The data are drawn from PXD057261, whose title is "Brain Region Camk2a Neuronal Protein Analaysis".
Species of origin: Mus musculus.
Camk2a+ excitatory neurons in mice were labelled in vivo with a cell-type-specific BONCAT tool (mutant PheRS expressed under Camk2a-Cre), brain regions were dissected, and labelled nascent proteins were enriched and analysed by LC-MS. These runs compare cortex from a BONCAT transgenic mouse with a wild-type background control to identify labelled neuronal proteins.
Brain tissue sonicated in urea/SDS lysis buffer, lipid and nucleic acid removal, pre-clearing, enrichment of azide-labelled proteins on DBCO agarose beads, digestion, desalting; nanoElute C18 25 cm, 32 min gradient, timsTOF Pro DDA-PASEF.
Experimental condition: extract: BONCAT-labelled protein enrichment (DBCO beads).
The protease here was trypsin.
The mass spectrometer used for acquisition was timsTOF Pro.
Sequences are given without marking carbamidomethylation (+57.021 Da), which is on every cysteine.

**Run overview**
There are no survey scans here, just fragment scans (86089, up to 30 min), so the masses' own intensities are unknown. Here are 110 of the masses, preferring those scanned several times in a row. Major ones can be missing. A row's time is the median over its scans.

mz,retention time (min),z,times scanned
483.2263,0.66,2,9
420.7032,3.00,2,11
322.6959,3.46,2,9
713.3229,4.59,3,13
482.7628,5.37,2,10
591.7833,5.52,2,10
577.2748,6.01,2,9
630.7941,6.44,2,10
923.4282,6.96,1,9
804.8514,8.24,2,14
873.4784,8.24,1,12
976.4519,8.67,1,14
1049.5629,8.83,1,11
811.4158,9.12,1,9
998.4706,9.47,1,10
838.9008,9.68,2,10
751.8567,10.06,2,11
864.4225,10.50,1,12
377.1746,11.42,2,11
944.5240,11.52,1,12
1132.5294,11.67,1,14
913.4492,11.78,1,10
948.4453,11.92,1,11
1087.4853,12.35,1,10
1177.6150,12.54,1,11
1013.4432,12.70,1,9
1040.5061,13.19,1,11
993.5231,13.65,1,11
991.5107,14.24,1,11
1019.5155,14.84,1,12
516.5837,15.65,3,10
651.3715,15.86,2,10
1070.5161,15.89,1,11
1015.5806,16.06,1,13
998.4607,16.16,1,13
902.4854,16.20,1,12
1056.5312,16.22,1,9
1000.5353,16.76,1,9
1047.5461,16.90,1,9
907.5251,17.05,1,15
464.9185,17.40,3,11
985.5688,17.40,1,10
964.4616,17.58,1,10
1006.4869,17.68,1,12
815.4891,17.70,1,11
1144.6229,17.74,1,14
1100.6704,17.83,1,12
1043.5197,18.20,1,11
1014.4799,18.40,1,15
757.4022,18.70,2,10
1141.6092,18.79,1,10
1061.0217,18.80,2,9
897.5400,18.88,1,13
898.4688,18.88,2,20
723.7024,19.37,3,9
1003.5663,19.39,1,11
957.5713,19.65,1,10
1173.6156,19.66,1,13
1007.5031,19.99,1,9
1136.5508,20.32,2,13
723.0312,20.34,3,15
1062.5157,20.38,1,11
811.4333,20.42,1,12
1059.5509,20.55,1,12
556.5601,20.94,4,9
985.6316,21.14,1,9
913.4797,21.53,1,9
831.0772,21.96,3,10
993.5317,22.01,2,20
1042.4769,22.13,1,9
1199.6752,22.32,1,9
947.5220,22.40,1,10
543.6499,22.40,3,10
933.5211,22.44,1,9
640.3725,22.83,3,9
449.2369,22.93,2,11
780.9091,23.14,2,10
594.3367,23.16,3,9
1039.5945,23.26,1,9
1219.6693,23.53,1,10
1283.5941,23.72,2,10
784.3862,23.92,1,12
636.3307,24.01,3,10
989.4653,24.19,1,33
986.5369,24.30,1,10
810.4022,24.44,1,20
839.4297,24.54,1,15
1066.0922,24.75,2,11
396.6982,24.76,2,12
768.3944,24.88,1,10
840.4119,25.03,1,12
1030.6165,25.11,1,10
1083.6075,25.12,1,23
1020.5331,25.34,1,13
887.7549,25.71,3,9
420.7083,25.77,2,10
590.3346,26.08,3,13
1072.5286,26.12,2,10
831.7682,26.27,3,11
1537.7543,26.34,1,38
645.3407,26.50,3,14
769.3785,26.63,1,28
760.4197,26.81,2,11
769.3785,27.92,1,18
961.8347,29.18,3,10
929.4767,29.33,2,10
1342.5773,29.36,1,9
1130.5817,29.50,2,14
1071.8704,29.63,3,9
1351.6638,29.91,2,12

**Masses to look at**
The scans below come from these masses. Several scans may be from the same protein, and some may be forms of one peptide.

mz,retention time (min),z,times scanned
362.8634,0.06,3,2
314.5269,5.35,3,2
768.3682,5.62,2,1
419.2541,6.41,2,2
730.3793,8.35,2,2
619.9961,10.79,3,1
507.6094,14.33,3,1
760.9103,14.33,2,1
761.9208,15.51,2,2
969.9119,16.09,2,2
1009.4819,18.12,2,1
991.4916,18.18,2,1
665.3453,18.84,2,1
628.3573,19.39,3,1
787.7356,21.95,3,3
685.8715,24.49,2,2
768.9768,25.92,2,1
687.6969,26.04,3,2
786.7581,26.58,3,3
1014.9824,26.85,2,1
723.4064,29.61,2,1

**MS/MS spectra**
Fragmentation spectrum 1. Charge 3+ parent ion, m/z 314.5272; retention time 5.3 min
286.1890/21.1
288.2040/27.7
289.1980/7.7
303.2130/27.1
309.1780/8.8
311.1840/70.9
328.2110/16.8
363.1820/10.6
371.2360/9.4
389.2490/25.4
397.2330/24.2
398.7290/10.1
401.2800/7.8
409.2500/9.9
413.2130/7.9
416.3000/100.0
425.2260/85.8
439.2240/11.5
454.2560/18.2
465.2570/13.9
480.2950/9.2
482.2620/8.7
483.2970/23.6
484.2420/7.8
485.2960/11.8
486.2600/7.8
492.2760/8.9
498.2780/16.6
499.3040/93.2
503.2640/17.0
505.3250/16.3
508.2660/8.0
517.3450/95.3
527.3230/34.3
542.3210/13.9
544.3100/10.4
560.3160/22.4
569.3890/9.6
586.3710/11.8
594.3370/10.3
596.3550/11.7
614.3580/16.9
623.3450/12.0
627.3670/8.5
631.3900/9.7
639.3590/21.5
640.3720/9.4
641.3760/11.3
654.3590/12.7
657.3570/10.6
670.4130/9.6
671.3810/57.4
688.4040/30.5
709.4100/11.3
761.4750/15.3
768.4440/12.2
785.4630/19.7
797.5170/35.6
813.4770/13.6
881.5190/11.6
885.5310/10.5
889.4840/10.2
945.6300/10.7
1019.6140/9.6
Peak assignments:
- y2 +RK, 303.2130
- y3 +L, 416.3000
- y4 +T, 517.3450
- y5 +N, 631.3900
- y6 +G, 688.4040
- y7 +P, 785.4630
- b3 +RPG, 311.1840
- b4 +N, 425.2260
- b6 +TL, 639.3590
- y2-NH3, 286.1890
- y5-NH3, 614.3580
- y6-NH3, 671.3810
- y7-NH3, 768.4440
- b5-H2O, 508.2660
- a4, 397.2330
Best candidate: RPGNTLRK
Confidence in the match: 99%

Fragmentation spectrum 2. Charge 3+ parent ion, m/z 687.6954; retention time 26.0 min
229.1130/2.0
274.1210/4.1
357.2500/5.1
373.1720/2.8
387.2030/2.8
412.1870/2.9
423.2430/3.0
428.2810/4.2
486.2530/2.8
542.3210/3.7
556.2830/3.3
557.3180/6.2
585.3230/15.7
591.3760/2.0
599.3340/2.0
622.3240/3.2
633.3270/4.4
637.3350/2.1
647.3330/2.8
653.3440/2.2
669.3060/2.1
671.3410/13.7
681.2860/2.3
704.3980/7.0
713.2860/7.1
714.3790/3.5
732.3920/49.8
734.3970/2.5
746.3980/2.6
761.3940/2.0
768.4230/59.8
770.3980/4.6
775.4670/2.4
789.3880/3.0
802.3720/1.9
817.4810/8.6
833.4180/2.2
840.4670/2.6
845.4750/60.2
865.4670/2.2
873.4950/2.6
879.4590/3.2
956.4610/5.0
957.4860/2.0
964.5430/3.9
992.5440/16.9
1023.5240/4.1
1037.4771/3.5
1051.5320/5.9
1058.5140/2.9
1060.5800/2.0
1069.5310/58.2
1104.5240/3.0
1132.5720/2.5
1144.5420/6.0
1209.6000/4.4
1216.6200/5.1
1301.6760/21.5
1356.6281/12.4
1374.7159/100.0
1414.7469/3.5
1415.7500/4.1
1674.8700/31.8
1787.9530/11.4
Peak assignments:
- y11, 1301.6760
- y12 +I, 1414.7469
- y14 +PY, 1674.8700
- y15 +L, 1787.9530
- b2 +LC, 274.1210
- b3 +L, 387.2030
- b5 +PY, 647.3330
- y12 M+1, 1415.7500
Best candidate: LCLPYIPQLTDEDRLSK
Confidence in the match: 90%

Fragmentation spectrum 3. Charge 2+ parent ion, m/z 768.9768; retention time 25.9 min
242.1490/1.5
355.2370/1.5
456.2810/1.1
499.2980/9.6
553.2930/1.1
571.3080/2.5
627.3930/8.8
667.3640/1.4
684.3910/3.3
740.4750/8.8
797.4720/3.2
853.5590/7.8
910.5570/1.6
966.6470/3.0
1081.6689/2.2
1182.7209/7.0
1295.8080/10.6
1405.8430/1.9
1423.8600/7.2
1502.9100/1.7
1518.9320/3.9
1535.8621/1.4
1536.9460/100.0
Peak assignments:
- y4, 499.2980
- y5 +K, 627.3930
- y6 +I, 740.4750
- y7 +L, 853.5590
- y8 +L, 966.6470
- y9 +D, 1081.6689
- y10 +T, 1182.7209
- y11 +L, 1295.8080
- y12 +Q, 1423.8600
- b2 +LQ, 242.1490
- b3 +L, 355.2370
- b4 +T, 456.2810
- b5 +D, 571.3080
- b6 +L, 684.3910
- b7 +L, 797.4720
- b8 +I, 910.5570
- y12-H2O, 1405.8430
- b5-H2O, 553.2930
- b6-NH3, 667.3640
- precursor, 1536.9460
Best candidate: LQLTDLLIKPVQR
Confidence in the match: 99%

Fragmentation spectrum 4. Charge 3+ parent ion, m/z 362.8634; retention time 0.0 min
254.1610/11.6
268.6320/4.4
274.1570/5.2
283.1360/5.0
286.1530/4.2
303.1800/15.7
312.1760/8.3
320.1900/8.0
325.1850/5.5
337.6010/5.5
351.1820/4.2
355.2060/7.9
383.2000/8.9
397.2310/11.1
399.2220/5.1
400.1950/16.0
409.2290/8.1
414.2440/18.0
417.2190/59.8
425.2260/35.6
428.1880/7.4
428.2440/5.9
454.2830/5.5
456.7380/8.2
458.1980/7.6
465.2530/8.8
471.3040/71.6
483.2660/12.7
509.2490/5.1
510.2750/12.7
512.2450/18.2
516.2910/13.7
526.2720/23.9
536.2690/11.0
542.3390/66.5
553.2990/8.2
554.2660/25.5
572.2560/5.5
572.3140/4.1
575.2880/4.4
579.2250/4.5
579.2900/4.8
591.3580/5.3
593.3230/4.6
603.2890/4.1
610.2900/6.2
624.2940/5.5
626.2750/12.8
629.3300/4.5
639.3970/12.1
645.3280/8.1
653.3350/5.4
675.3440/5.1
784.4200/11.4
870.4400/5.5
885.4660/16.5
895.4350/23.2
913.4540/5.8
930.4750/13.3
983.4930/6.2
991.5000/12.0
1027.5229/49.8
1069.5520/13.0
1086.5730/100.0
Peak assignments:
- y2 +QR, 303.1800
- y3 +N, 417.2190
- y4 +V, 516.2910
- y5 +E, 645.3280
- y7 +RE, 930.4750
- b4^2, 286.1530
- b6 +VN, 784.4200
- b7^2 +Q, 456.7380
- y3-NH3, 400.1950
- y7-NH3, 913.4540
- b3-NH3, 425.2260
- b4-NH3, 554.2660
- b5-NH3, 653.3350
- b7-NH3, 895.4350
Best candidate: RREEVNQR
Confidence in the match: 99%

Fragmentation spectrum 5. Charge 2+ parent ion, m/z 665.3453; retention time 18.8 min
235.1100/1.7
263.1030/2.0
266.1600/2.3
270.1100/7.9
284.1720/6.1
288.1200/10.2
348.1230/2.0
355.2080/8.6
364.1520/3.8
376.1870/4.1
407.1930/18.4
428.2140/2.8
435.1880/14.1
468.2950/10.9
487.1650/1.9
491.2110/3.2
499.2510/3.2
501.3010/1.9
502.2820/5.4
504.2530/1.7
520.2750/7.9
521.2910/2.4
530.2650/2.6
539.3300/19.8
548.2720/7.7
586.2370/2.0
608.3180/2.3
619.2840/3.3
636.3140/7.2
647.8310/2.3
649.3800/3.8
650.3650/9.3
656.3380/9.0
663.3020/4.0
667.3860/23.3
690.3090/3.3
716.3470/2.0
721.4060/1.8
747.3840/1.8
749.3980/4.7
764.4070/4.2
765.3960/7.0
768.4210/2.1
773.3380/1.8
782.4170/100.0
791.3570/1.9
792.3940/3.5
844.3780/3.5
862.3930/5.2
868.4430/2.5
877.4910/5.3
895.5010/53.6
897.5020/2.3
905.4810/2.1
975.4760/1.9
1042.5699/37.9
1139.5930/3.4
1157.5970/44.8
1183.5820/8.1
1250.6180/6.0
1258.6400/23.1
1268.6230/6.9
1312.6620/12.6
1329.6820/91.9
Peak assignments:
- y2 +HK, 284.1720
- y3 +A, 355.2080
- y4 +L, 468.2950
- y5 +A, 539.3300
- y6 +Q, 667.3860
- y7 +D, 782.4170
- y8 +I, 895.5010
- y9 +F, 1042.5699
- y10 +D, 1157.5970
- y11 +T, 1258.6400
- b3 +ATD, 288.1200
- b4 +F, 435.1880
- b5 +I, 548.2720
- b6 +D, 663.3020
- b7 +Q, 791.3570
- b8 +A, 862.3930
- b9 +L, 975.4760
- b11 +AH, 1183.5820
- y2-H2O, 266.1600
- y6-NH3, 650.3650
- y7-H2O, 764.4070
- y7-NH3, 765.3960
- y8-H2O, 877.4910
- y10-H2O, 1139.5930
- b3-H2O, 270.1100
- b5-H2O, 530.2650
- b7-H2O, 773.3380
- b8-H2O, 844.3780
- a4, 407.1930
- a5, 520.2750
- precursor-H2O^2, 656.3380
- precursor, 1329.6820
- internal DF-CO, 235.1100
- internal DF, 263.1030
- internal TDF, 364.1520
- internal DFI, 376.1870
- internal IDQA, 428.2140
- internal DFID, 491.2110
Best candidate: ATDFIDQALAHK
Confidence in the match: 99%

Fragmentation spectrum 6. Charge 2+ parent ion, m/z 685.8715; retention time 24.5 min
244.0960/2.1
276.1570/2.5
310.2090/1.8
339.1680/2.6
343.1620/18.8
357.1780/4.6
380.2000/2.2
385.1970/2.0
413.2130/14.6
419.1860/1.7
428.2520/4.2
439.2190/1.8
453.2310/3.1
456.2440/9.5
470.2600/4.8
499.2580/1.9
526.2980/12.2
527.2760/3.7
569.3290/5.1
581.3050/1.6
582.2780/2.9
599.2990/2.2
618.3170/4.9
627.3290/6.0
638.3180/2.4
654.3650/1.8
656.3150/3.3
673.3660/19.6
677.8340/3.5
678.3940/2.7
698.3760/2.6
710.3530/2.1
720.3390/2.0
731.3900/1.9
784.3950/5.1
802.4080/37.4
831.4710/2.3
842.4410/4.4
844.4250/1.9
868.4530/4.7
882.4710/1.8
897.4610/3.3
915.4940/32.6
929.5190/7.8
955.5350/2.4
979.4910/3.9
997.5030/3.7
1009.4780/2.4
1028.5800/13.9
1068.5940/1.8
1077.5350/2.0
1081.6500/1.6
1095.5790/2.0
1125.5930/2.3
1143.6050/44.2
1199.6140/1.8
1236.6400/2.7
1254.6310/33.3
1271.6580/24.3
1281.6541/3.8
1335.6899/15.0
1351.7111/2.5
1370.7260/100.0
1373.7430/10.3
Peak assignments:
- y2 +EK, 276.1570
- y3 +H, 413.2130
- y4 +L, 526.2980
- y5 +F, 673.3660
- y6 +E, 802.4080
- y7 +L, 915.4940
- y8 +L, 1028.5800
- y9 +D, 1143.6050
- y10 +Q, 1271.6580
- b3 +VQD, 343.1620
- b4 +L, 456.2440
- b5 +L, 569.3290
- b6 +E, 698.3760
- b9 +FLH, 1095.5790
- y6-H2O, 784.3950
- y9-H2O, 1125.5930
- y10-NH3, 1254.6310
- y10-H2O^2, 627.3290
- b4-NH3, 439.2190
- a4, 428.2520
- precursor, 1370.7260
- internal QDL, 357.1780
- internal QDLL, 470.2600
Best candidate: VQDLLEFLHEK
Confidence in the match: 99%

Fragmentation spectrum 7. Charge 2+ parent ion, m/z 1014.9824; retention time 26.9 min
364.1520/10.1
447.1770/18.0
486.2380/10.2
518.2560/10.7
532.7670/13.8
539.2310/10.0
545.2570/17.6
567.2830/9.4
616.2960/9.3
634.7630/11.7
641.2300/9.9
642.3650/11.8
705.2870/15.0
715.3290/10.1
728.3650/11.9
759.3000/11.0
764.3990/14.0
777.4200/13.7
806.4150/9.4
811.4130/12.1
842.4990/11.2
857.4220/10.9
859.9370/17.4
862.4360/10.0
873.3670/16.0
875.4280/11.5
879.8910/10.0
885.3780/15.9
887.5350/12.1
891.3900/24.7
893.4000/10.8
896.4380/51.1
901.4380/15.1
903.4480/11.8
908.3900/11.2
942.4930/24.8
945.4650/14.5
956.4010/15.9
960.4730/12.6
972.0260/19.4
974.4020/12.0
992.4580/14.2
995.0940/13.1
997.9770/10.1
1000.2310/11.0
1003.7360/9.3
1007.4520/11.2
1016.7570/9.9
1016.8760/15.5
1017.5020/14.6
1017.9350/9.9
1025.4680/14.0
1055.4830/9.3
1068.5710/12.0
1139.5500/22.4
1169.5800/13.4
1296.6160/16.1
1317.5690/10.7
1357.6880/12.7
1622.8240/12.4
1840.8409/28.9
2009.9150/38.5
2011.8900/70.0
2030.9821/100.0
Peak assignments:
- y4, 567.2830
- y7 +SLE, 896.4380
- y8 +E, 1025.4680
- b5, 545.2570
- b6 +C, 705.2870
- b8 +SV, 891.3900
- b8-H2O, 873.3670
Best candidate: TSEQVCSVLESLEQEYK
Confidence in the match: 90%

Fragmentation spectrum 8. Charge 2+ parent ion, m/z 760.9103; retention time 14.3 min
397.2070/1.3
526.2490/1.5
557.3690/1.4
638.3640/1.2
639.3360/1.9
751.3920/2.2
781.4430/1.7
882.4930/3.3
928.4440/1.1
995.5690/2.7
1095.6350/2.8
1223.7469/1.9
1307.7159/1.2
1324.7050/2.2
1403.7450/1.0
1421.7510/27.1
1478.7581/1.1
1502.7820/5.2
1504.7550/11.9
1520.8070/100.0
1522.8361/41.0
Peak assignments:
- y6, 781.4430
- y7 +T, 882.4930
- y8 +I, 995.5690
- y11 +AEE, 1324.7050
- y12 +P, 1421.7510
- b4, 397.2070
- b5 +E, 526.2490
- b6 +I, 639.3360
- y12-H2O, 1403.7450
Best candidate: VPAEEITYETLKK
Confidence in the match: 99%

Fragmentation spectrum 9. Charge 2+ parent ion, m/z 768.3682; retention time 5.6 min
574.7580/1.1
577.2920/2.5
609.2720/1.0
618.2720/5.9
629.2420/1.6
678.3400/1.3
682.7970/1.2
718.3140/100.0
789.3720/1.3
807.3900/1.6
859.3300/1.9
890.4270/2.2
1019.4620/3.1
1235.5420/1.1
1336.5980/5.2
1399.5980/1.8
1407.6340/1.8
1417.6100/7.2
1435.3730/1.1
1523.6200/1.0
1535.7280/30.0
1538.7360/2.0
Peak assignments:
- y14, 1336.5980
- y15 +A, 1407.6340
- precursor, 1535.7280
Best candidate: KAPGSTSGTSQDGNTK
Confidence in the match: 60%

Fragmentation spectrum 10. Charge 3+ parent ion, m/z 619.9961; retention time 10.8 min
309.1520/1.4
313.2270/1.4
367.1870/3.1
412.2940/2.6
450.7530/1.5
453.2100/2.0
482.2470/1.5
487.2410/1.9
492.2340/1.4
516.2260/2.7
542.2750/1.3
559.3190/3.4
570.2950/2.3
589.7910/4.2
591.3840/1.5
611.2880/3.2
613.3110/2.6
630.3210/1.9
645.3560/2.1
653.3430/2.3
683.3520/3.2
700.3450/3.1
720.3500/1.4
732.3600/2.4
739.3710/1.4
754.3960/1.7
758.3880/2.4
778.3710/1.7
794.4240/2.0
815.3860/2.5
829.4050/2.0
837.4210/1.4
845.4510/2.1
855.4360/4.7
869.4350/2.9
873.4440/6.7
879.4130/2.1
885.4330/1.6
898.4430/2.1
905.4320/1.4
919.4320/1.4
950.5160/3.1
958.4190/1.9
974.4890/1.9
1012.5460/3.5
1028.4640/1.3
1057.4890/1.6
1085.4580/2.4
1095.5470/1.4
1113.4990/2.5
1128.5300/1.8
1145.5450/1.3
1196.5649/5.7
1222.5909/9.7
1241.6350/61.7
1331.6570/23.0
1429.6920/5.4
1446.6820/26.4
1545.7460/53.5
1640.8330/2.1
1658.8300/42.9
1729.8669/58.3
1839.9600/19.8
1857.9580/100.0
Peak assignments:
- y9, 1145.5450
- y11 +SV, 1331.6570
- y12 +D, 1446.6820
- y13 +V, 1545.7460
- y14 +I, 1658.8300
- y15 +A, 1729.8669
- b3 +KAI, 313.2270
- b4 +V, 412.2940
- y5-NH3, 700.3450
- y7-NH3, 958.4190
- y8-NH3, 1057.4890
- y9-NH3, 1128.5300
- y14-H2O, 1640.8330
- precursor, 1857.9580
Best candidate: KAIVDSVAVEEQERER
Confidence in the match: 90%

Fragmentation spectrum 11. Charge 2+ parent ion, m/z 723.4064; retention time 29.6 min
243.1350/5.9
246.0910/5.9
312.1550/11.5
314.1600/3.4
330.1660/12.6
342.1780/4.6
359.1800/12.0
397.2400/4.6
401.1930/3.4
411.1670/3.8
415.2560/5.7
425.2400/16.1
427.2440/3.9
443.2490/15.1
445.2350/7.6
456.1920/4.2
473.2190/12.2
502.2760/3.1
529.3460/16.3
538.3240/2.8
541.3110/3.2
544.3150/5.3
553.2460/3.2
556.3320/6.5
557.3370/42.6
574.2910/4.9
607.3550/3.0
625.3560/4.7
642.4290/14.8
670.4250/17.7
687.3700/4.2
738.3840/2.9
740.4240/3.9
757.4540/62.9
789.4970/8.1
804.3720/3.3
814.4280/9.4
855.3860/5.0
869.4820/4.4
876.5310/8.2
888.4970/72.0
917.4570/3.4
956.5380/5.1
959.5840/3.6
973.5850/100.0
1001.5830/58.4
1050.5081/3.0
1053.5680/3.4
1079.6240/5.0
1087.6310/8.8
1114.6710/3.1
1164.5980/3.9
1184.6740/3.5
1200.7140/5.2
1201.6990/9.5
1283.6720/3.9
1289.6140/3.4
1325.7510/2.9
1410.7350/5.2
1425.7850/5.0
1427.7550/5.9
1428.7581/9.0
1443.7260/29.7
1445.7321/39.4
Peak assignments:
- y5, 529.3460
- y6 +L, 642.4290
- y7 +F, 789.4970
- y8 +S, 876.5310
- y9 +P, 973.5850
- y10 +N, 1087.6310
- y10^2, 544.3150
- y11 +L, 1200.7140
- b2 +MN, 246.0910
- b4 +LN, 473.2190
- b7 +PSF, 804.3720
- b8 +L, 917.4570
- b4-NH3, 456.1920
- b5-NH3, 553.2460
- internal NLN, 342.1780
Best candidate: MNLNPSFLGIALR
Confidence in the match: 99%
Looks chimeric with: IESILMSLPLTAR, charge 2, m/z 722.42; its peaks: b2 243.1350, b3 330.1660, b4 443.2490, b5 556.3320, y6 670.4250, y7 757.4540, y8 888.4970, y9 1001.5830, y10 1114.6710, y11 1201.6990

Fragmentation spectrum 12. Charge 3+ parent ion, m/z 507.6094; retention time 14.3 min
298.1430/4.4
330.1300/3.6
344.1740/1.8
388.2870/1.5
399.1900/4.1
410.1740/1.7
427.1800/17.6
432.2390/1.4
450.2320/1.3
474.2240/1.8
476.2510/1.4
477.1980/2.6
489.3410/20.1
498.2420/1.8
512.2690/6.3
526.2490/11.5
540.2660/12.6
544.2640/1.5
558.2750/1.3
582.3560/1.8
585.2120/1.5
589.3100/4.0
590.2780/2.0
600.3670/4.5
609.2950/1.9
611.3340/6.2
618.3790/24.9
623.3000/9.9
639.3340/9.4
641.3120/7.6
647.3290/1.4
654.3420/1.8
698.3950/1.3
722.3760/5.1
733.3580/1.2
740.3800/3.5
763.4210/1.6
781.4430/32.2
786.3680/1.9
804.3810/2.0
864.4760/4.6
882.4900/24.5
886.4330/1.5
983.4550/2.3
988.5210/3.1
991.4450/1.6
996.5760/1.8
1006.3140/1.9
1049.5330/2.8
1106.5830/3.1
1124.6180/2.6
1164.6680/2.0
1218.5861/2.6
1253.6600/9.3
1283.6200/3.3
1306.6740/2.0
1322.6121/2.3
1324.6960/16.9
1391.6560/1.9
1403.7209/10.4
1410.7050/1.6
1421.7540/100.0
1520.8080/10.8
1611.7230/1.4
Same neutral mass as scan 8, in a different charge state and at about the same time. Shared peaks include that scan's b5, b6, y6, y7, y11 and y12.
Peak assignments:
- y3 +LKK, 388.2870
- y4 +T, 489.3410
- y5 +E, 618.3790
- y6 +Y, 781.4430
- y7 +T, 882.4900
- y9 +EI, 1124.6180
- y10 +E, 1253.6600
- y11 +A, 1324.6960
- y12 +P, 1421.7540
- b5, 526.2490
- b6 +I, 639.3340
- b7 +T, 740.3800
- y5-H2O, 600.3670
- y7-H2O, 864.4760
- y11-H2O, 1306.6740
- y11-NH3^2, 654.3420
- b7-H2O, 722.3760
- a6, 611.3340
- precursor, 1520.8080
- internal AEE, 330.1300
- internal PAEE, 427.1800
- internal PAEEI, 540.2660
- internal PAEEIT, 641.3120
Best candidate: VPAEEITYETLKK
Confidence in the match: 99%

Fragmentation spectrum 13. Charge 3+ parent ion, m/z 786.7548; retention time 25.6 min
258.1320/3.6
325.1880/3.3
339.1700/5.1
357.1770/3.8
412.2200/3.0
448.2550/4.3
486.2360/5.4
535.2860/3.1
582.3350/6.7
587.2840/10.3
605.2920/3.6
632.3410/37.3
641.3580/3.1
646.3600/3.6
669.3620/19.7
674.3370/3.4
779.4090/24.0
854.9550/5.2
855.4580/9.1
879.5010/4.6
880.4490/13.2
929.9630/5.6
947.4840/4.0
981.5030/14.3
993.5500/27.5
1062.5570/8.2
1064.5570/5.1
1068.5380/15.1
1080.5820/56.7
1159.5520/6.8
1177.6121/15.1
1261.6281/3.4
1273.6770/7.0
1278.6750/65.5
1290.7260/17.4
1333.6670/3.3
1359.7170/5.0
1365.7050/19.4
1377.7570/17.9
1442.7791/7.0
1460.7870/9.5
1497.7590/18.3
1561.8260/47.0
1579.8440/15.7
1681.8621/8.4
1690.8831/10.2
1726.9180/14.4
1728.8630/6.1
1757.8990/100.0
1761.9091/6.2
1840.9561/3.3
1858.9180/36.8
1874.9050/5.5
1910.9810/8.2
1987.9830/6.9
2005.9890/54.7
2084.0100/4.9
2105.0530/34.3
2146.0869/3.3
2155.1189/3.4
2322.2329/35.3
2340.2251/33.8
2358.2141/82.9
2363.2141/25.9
Peak assignments:
- y4, 448.2550
- y5 +S, 535.2860
- y6 +P, 632.3410
- y7 +F, 779.4090
- y8 +T, 880.4490
- y9 +T, 981.5030
- y10 +S, 1068.5380
- y12 +PL, 1278.6750
- y13 +S, 1365.7050
- b6, 582.3350
- b7 +S, 669.3620
- b9 +PL, 879.5010
- b10 +N, 993.5500
- b11 +S, 1080.5820
- b13 +PL, 1290.7260
- b14 +S, 1377.7570
- b16 +TT, 1579.8440
- b17 +F, 1726.9180
- b19 +PS, 1910.9810
- b21 +PF, 2155.1189
- b11-H2O, 1062.5570
- b13-NH3, 1273.6770
- b15-H2O, 1460.7870
- b16-H2O, 1561.8260
- b17-H2O^2, 854.9550
- b17-NH3^2, 855.4580
- b19-NH3^2, 947.4840
- internal PLN, 325.1880
- internal SPLN, 412.2200
- internal PSPFG, 486.2360
Best candidate: TRPGAVSPLNSPLSTTFPSPFGK
Confidence in the match: 99%

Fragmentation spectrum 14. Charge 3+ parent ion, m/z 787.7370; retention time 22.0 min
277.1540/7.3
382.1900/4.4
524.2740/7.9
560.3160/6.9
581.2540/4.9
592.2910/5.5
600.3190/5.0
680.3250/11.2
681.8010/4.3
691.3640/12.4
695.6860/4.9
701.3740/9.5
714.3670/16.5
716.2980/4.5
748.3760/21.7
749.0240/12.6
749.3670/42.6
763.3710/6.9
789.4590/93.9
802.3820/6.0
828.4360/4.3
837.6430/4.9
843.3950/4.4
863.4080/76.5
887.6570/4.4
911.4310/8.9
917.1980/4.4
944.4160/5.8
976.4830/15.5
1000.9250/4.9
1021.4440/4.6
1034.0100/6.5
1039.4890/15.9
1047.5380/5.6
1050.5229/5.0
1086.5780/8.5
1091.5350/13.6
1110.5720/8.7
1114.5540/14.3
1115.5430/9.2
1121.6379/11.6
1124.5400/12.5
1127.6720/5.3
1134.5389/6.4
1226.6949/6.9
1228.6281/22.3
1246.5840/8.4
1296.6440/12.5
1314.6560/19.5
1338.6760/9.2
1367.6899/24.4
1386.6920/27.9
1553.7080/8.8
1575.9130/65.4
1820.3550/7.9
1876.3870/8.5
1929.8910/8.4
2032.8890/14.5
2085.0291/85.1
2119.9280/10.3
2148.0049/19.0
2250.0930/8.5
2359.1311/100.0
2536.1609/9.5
Peak assignments: nothing assigned
Best candidate: none found

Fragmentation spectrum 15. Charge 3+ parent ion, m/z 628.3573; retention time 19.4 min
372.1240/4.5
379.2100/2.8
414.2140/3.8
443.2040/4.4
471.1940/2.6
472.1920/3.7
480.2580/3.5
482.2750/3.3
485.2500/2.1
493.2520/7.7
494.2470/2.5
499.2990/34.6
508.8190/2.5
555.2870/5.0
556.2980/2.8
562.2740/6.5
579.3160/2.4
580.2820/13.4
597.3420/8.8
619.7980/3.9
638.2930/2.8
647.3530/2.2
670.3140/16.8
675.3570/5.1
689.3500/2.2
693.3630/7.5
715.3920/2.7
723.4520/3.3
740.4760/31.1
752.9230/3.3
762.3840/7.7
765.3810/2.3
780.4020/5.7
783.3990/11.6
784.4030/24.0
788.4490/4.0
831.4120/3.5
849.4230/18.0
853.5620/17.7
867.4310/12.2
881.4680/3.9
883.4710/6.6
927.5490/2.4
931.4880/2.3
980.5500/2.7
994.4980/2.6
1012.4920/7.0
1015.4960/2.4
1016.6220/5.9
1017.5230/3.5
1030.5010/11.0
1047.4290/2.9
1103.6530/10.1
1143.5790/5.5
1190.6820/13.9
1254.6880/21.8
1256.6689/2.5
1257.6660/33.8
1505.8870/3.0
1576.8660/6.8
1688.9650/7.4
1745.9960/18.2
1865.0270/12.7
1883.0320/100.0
Peak assignments:
- y4, 499.2990
- y6 +IK, 740.4760
- y7 +L, 853.5620
- y8 +Y, 1016.6220
- y8^2, 508.8190
- y9 +S, 1103.6530
- y10 +S, 1190.6820
- y13^2 +NSI, 752.9230
- y14^2 +A, 788.4490
- y15 +L, 1688.9650
- y16 +G, 1745.9960
- b4, 379.2100
- b5 +N, 493.2520
- b6 +S, 580.2820
- b7 +I, 693.3630
- b8 +S, 780.4020
- b9 +S, 867.4310
- b10 +Y, 1030.5010
- b11 +L, 1143.5790
- b12 +I, 1256.6689
- y4-NH3, 482.2750
- y6-NH3, 723.4520
- b6-H2O, 562.2740
- b7-H2O, 675.3570
- b8-H2O, 762.3840
- b9-H2O, 849.4230
- b10-H2O, 1012.4920
Best candidate: HGLANSISSYLIKPVQR
Confidence in the match: 99%

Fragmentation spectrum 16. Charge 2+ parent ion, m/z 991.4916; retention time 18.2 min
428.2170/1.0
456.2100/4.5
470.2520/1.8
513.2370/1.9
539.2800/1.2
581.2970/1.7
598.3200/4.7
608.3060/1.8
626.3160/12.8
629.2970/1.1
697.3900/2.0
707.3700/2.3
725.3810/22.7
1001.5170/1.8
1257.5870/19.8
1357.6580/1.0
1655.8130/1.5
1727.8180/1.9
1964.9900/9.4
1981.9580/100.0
Peak assignments:
- y4, 470.2520
- y11, 1257.5870
- y11^2, 629.2970
- y15, 1655.8130
- b5, 456.2100
- b6 +G, 513.2370
- b7 +L, 626.3160
- b8 +V, 725.3810
- b7-H2O, 608.3060
- b8-H2O, 707.3700
- a5, 428.2170
- a7, 598.3200
- a8, 697.3900
- precursor, 1981.9580
- internal PAAEGL, 539.2800
Best candidate: SPAAEGLVPCGSLCIAHSR
Confidence in the match: 90%

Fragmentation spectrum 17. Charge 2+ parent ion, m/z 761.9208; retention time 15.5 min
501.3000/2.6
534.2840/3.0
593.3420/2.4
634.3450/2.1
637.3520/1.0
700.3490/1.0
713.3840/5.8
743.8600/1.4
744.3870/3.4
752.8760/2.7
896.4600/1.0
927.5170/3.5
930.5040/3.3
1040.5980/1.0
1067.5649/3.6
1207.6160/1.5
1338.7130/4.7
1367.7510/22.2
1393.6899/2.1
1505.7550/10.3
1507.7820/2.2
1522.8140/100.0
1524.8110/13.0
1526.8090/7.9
Peak assignments:
- y8, 930.5040
- y9 +H, 1067.5649
- y9^2, 534.2840
- y11^2 +SI, 634.3450
- y12 +A, 1338.7130
- b6, 593.3420
Best candidate: ALASIHSQLQGLER
Confidence in the match: 90%

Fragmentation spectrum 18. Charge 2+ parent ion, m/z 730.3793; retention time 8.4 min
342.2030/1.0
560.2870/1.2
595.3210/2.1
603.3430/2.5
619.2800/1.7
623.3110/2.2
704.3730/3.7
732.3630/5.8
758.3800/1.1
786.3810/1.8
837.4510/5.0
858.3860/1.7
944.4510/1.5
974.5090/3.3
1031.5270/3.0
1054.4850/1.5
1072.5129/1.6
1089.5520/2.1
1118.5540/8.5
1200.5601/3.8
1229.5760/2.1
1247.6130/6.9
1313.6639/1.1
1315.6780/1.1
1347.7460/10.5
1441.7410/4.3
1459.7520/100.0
Peak assignments:
- y5, 603.3430
- y7 +YA, 837.4510
- y8 +H, 974.5090
- y9 +G, 1031.5270
- y10 +S, 1118.5540
- y11 +E, 1247.6130
- b3 +LVE, 342.2030
- b6 +SGH, 623.3110
- b7 +Y, 786.3810
- b9 +AS, 944.4510
- b10 +Q, 1072.5129
- b11 +Q, 1200.5601
- b12 +I, 1313.6639
- y11-H2O, 1229.5760
- b10-H2O, 1054.4850
- a6, 595.3210
- precursor, 1459.7520
Best candidate: LVESGHYASQQIK
Confidence in the match: 99%

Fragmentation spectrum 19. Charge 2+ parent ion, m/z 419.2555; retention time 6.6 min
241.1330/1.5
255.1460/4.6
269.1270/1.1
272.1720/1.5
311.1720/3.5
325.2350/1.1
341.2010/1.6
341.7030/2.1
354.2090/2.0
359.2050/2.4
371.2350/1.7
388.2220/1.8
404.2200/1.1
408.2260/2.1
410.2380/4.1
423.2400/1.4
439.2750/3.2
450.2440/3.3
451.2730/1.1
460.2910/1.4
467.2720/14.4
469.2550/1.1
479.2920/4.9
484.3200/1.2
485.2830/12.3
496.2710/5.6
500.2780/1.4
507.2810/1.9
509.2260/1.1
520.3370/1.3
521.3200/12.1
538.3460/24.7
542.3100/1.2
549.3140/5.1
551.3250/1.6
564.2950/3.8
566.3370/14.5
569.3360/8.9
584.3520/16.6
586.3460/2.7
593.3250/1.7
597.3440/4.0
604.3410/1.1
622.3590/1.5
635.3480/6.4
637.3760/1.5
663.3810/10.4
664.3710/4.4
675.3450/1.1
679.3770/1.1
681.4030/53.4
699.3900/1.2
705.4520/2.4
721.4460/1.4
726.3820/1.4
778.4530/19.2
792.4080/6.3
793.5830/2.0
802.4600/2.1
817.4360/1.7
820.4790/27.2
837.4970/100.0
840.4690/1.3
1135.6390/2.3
Peak assignments:
- y2 +PR, 272.1720
- y3 +V, 371.2350
- y4 +N, 485.2830
- y5 +V, 584.3520
- y6 +P, 681.4030
- y6^2, 341.2010
- b4, 467.2720
- b5 +V, 566.3370
- b6 +P, 663.3810
- y2-NH3, 255.1460
- y3-NH3, 354.2090
- y6-NH3, 664.3710
- b4-NH3, 450.2440
- b5-NH3, 549.3140
- a3, 325.2350
- a4, 439.2750
- a5, 538.3460
- internal PVN, 311.1720
- internal PVNV, 410.2380
Best candidate: RPVNVPR
Confidence in the match: 99%

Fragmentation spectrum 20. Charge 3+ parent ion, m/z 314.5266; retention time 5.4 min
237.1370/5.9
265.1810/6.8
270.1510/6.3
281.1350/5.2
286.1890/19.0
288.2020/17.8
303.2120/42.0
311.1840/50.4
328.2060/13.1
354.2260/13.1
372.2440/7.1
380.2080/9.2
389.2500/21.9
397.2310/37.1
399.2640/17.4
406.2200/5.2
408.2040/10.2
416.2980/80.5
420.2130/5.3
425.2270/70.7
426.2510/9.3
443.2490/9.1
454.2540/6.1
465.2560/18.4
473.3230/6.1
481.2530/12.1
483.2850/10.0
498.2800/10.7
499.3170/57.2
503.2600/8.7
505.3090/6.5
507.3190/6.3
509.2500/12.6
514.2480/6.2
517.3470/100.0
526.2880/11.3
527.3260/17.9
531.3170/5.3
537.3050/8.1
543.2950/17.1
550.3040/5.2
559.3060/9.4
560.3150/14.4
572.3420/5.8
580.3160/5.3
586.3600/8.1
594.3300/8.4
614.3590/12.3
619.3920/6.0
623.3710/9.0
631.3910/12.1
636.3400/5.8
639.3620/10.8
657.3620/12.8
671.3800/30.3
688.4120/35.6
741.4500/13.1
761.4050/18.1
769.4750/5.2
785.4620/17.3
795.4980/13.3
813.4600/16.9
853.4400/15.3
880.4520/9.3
The same precursor as scan 1 and at about the same time. Shared peaks include that scan's b4, b6, y2, y3, y4, y5, y6 and y7.
Peak assignments:
- y2 +RK, 303.2120
- y3 +L, 416.2980
- y4 +T, 517.3470
- y5 +N, 631.3910
- y6 +G, 688.4120
- y7 +P, 785.4620
- b3 +RPG, 311.1840
- b4 +N, 425.2270
- b6 +TL, 639.3620
- y2-NH3, 286.1890
- y5-NH3, 614.3590
- y6-NH3, 671.3800
- b2-NH3, 237.1370
- b4-NH3, 408.2040
- b5-NH3, 509.2500
- a4, 397.2310
Best candidate: RPGNTLRK
Confidence in the match: 99%

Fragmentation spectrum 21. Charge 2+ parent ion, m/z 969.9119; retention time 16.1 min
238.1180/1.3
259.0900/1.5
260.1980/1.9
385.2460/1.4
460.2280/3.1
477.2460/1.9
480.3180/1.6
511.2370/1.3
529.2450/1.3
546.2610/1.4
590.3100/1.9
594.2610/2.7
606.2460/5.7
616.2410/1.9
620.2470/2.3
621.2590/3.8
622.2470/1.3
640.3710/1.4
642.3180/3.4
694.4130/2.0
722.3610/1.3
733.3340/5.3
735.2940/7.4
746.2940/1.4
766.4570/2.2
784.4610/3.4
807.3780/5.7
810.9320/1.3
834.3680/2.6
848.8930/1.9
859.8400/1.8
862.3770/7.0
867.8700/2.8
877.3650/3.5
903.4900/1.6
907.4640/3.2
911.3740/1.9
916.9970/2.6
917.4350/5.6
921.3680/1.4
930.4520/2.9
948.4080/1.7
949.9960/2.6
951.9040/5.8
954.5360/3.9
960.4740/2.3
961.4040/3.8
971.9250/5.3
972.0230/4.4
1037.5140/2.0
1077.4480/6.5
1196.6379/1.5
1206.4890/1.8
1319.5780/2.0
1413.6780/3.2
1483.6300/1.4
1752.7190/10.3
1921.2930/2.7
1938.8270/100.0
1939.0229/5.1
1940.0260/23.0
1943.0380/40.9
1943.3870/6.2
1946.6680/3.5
Peak assignments:
- y5, 606.2460
- y6 +E, 735.2940
- y7 +V, 834.3680
- y8 +N, 948.4080
- y9 +E, 1077.4480
- y10 +E, 1206.4890
- y11 +L, 1319.5780
- y14 +CLC, 1752.7190
- b5, 620.2470
- b6 +L, 733.3340
- b7 +E, 862.3770
- y15-H2O^2, 911.3740
- precursor-NH3^2, 961.4040
- precursor, 1938.8270
Best candidate: VSCLCLEENVESDPCK
Confidence in the match: 99%

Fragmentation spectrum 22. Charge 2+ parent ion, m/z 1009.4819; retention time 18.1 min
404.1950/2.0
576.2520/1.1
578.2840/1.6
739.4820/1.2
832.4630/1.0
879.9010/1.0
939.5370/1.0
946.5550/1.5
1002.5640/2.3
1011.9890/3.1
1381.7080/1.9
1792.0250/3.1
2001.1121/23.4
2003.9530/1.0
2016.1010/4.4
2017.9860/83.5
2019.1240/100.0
Peak assignments:
- y3 +PCK, 404.1950
- y5 +GD, 576.2520
- b5, 578.2840
Best candidate: LFTSELGVTEHVEGDPCK
Confidence in the match: 60%

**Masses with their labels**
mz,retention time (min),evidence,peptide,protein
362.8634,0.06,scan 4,RREEVNQR,Nrbp1
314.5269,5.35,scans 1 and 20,RPGNTLRK,Trio
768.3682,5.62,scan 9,KAPGSTSGTSQDGNTK (uncertain),"Trio, if the peptide is right"
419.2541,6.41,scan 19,RPVNVPR,Frrs1l
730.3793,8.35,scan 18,LVESGHYASQQIK,Trio
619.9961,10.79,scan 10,KAIVDSVAVEEQERER,Efr3b
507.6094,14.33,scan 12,VPAEEITYETLKK,Efr3b
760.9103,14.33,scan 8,VPAEEITYETLKK,Efr3b
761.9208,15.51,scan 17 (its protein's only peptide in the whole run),ALASIHSQLQGLER,Ttyh1 (rests on one peptide)
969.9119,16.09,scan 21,VSCLCLEENVESDPCK,Trio
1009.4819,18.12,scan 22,LFTSELGVTEHVEGDPCK (uncertain),"Trio, if the peptide is right"
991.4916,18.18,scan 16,SPAAEGLVPCGSLCIAHSR,Trio
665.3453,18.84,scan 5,ATDFIDQALAHK,Dusp3
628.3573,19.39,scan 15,HGLANSISSYLIKPVQR,Trio (or a close relative)
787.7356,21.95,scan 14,not assigned,-
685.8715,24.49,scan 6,VQDLLEFLHEK,Trio
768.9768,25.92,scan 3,LQLTDLLIKPVQR,Trio
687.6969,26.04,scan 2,LCLPYIPQLTDEDRLSK,Efr3b
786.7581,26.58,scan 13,TRPGAVSPLNSPLSTTFPSPFGK,Trio
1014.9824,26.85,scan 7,TSEQVCSVLESLEQEYK,Trio
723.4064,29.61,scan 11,MNLNPSFLGIALR,Plpp6

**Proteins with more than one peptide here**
- Scans 1, 3, 6, 7, 13, 15, 16, 18, 20 and 21: 9 peptides of Triple functional domain protein (Trio, Q0KL02). These scans cover residues 408-420, 878-888, 1019-1035, 1412-1428, 1704-1722, 1768-1775, 2091-2103, 2220-2235 and 2452-2474 of its 3102 residues. 1 of the peptides could also come from a close relative. Scans 9 and 22 may belong here too.
- Scans 2, 8, 10 and 12: 3 peptides of Protein EFR3 homolog B (Efr3b, Q6ZQ18). These scans cover residues 674-690 and 716-743 of its 817 residues.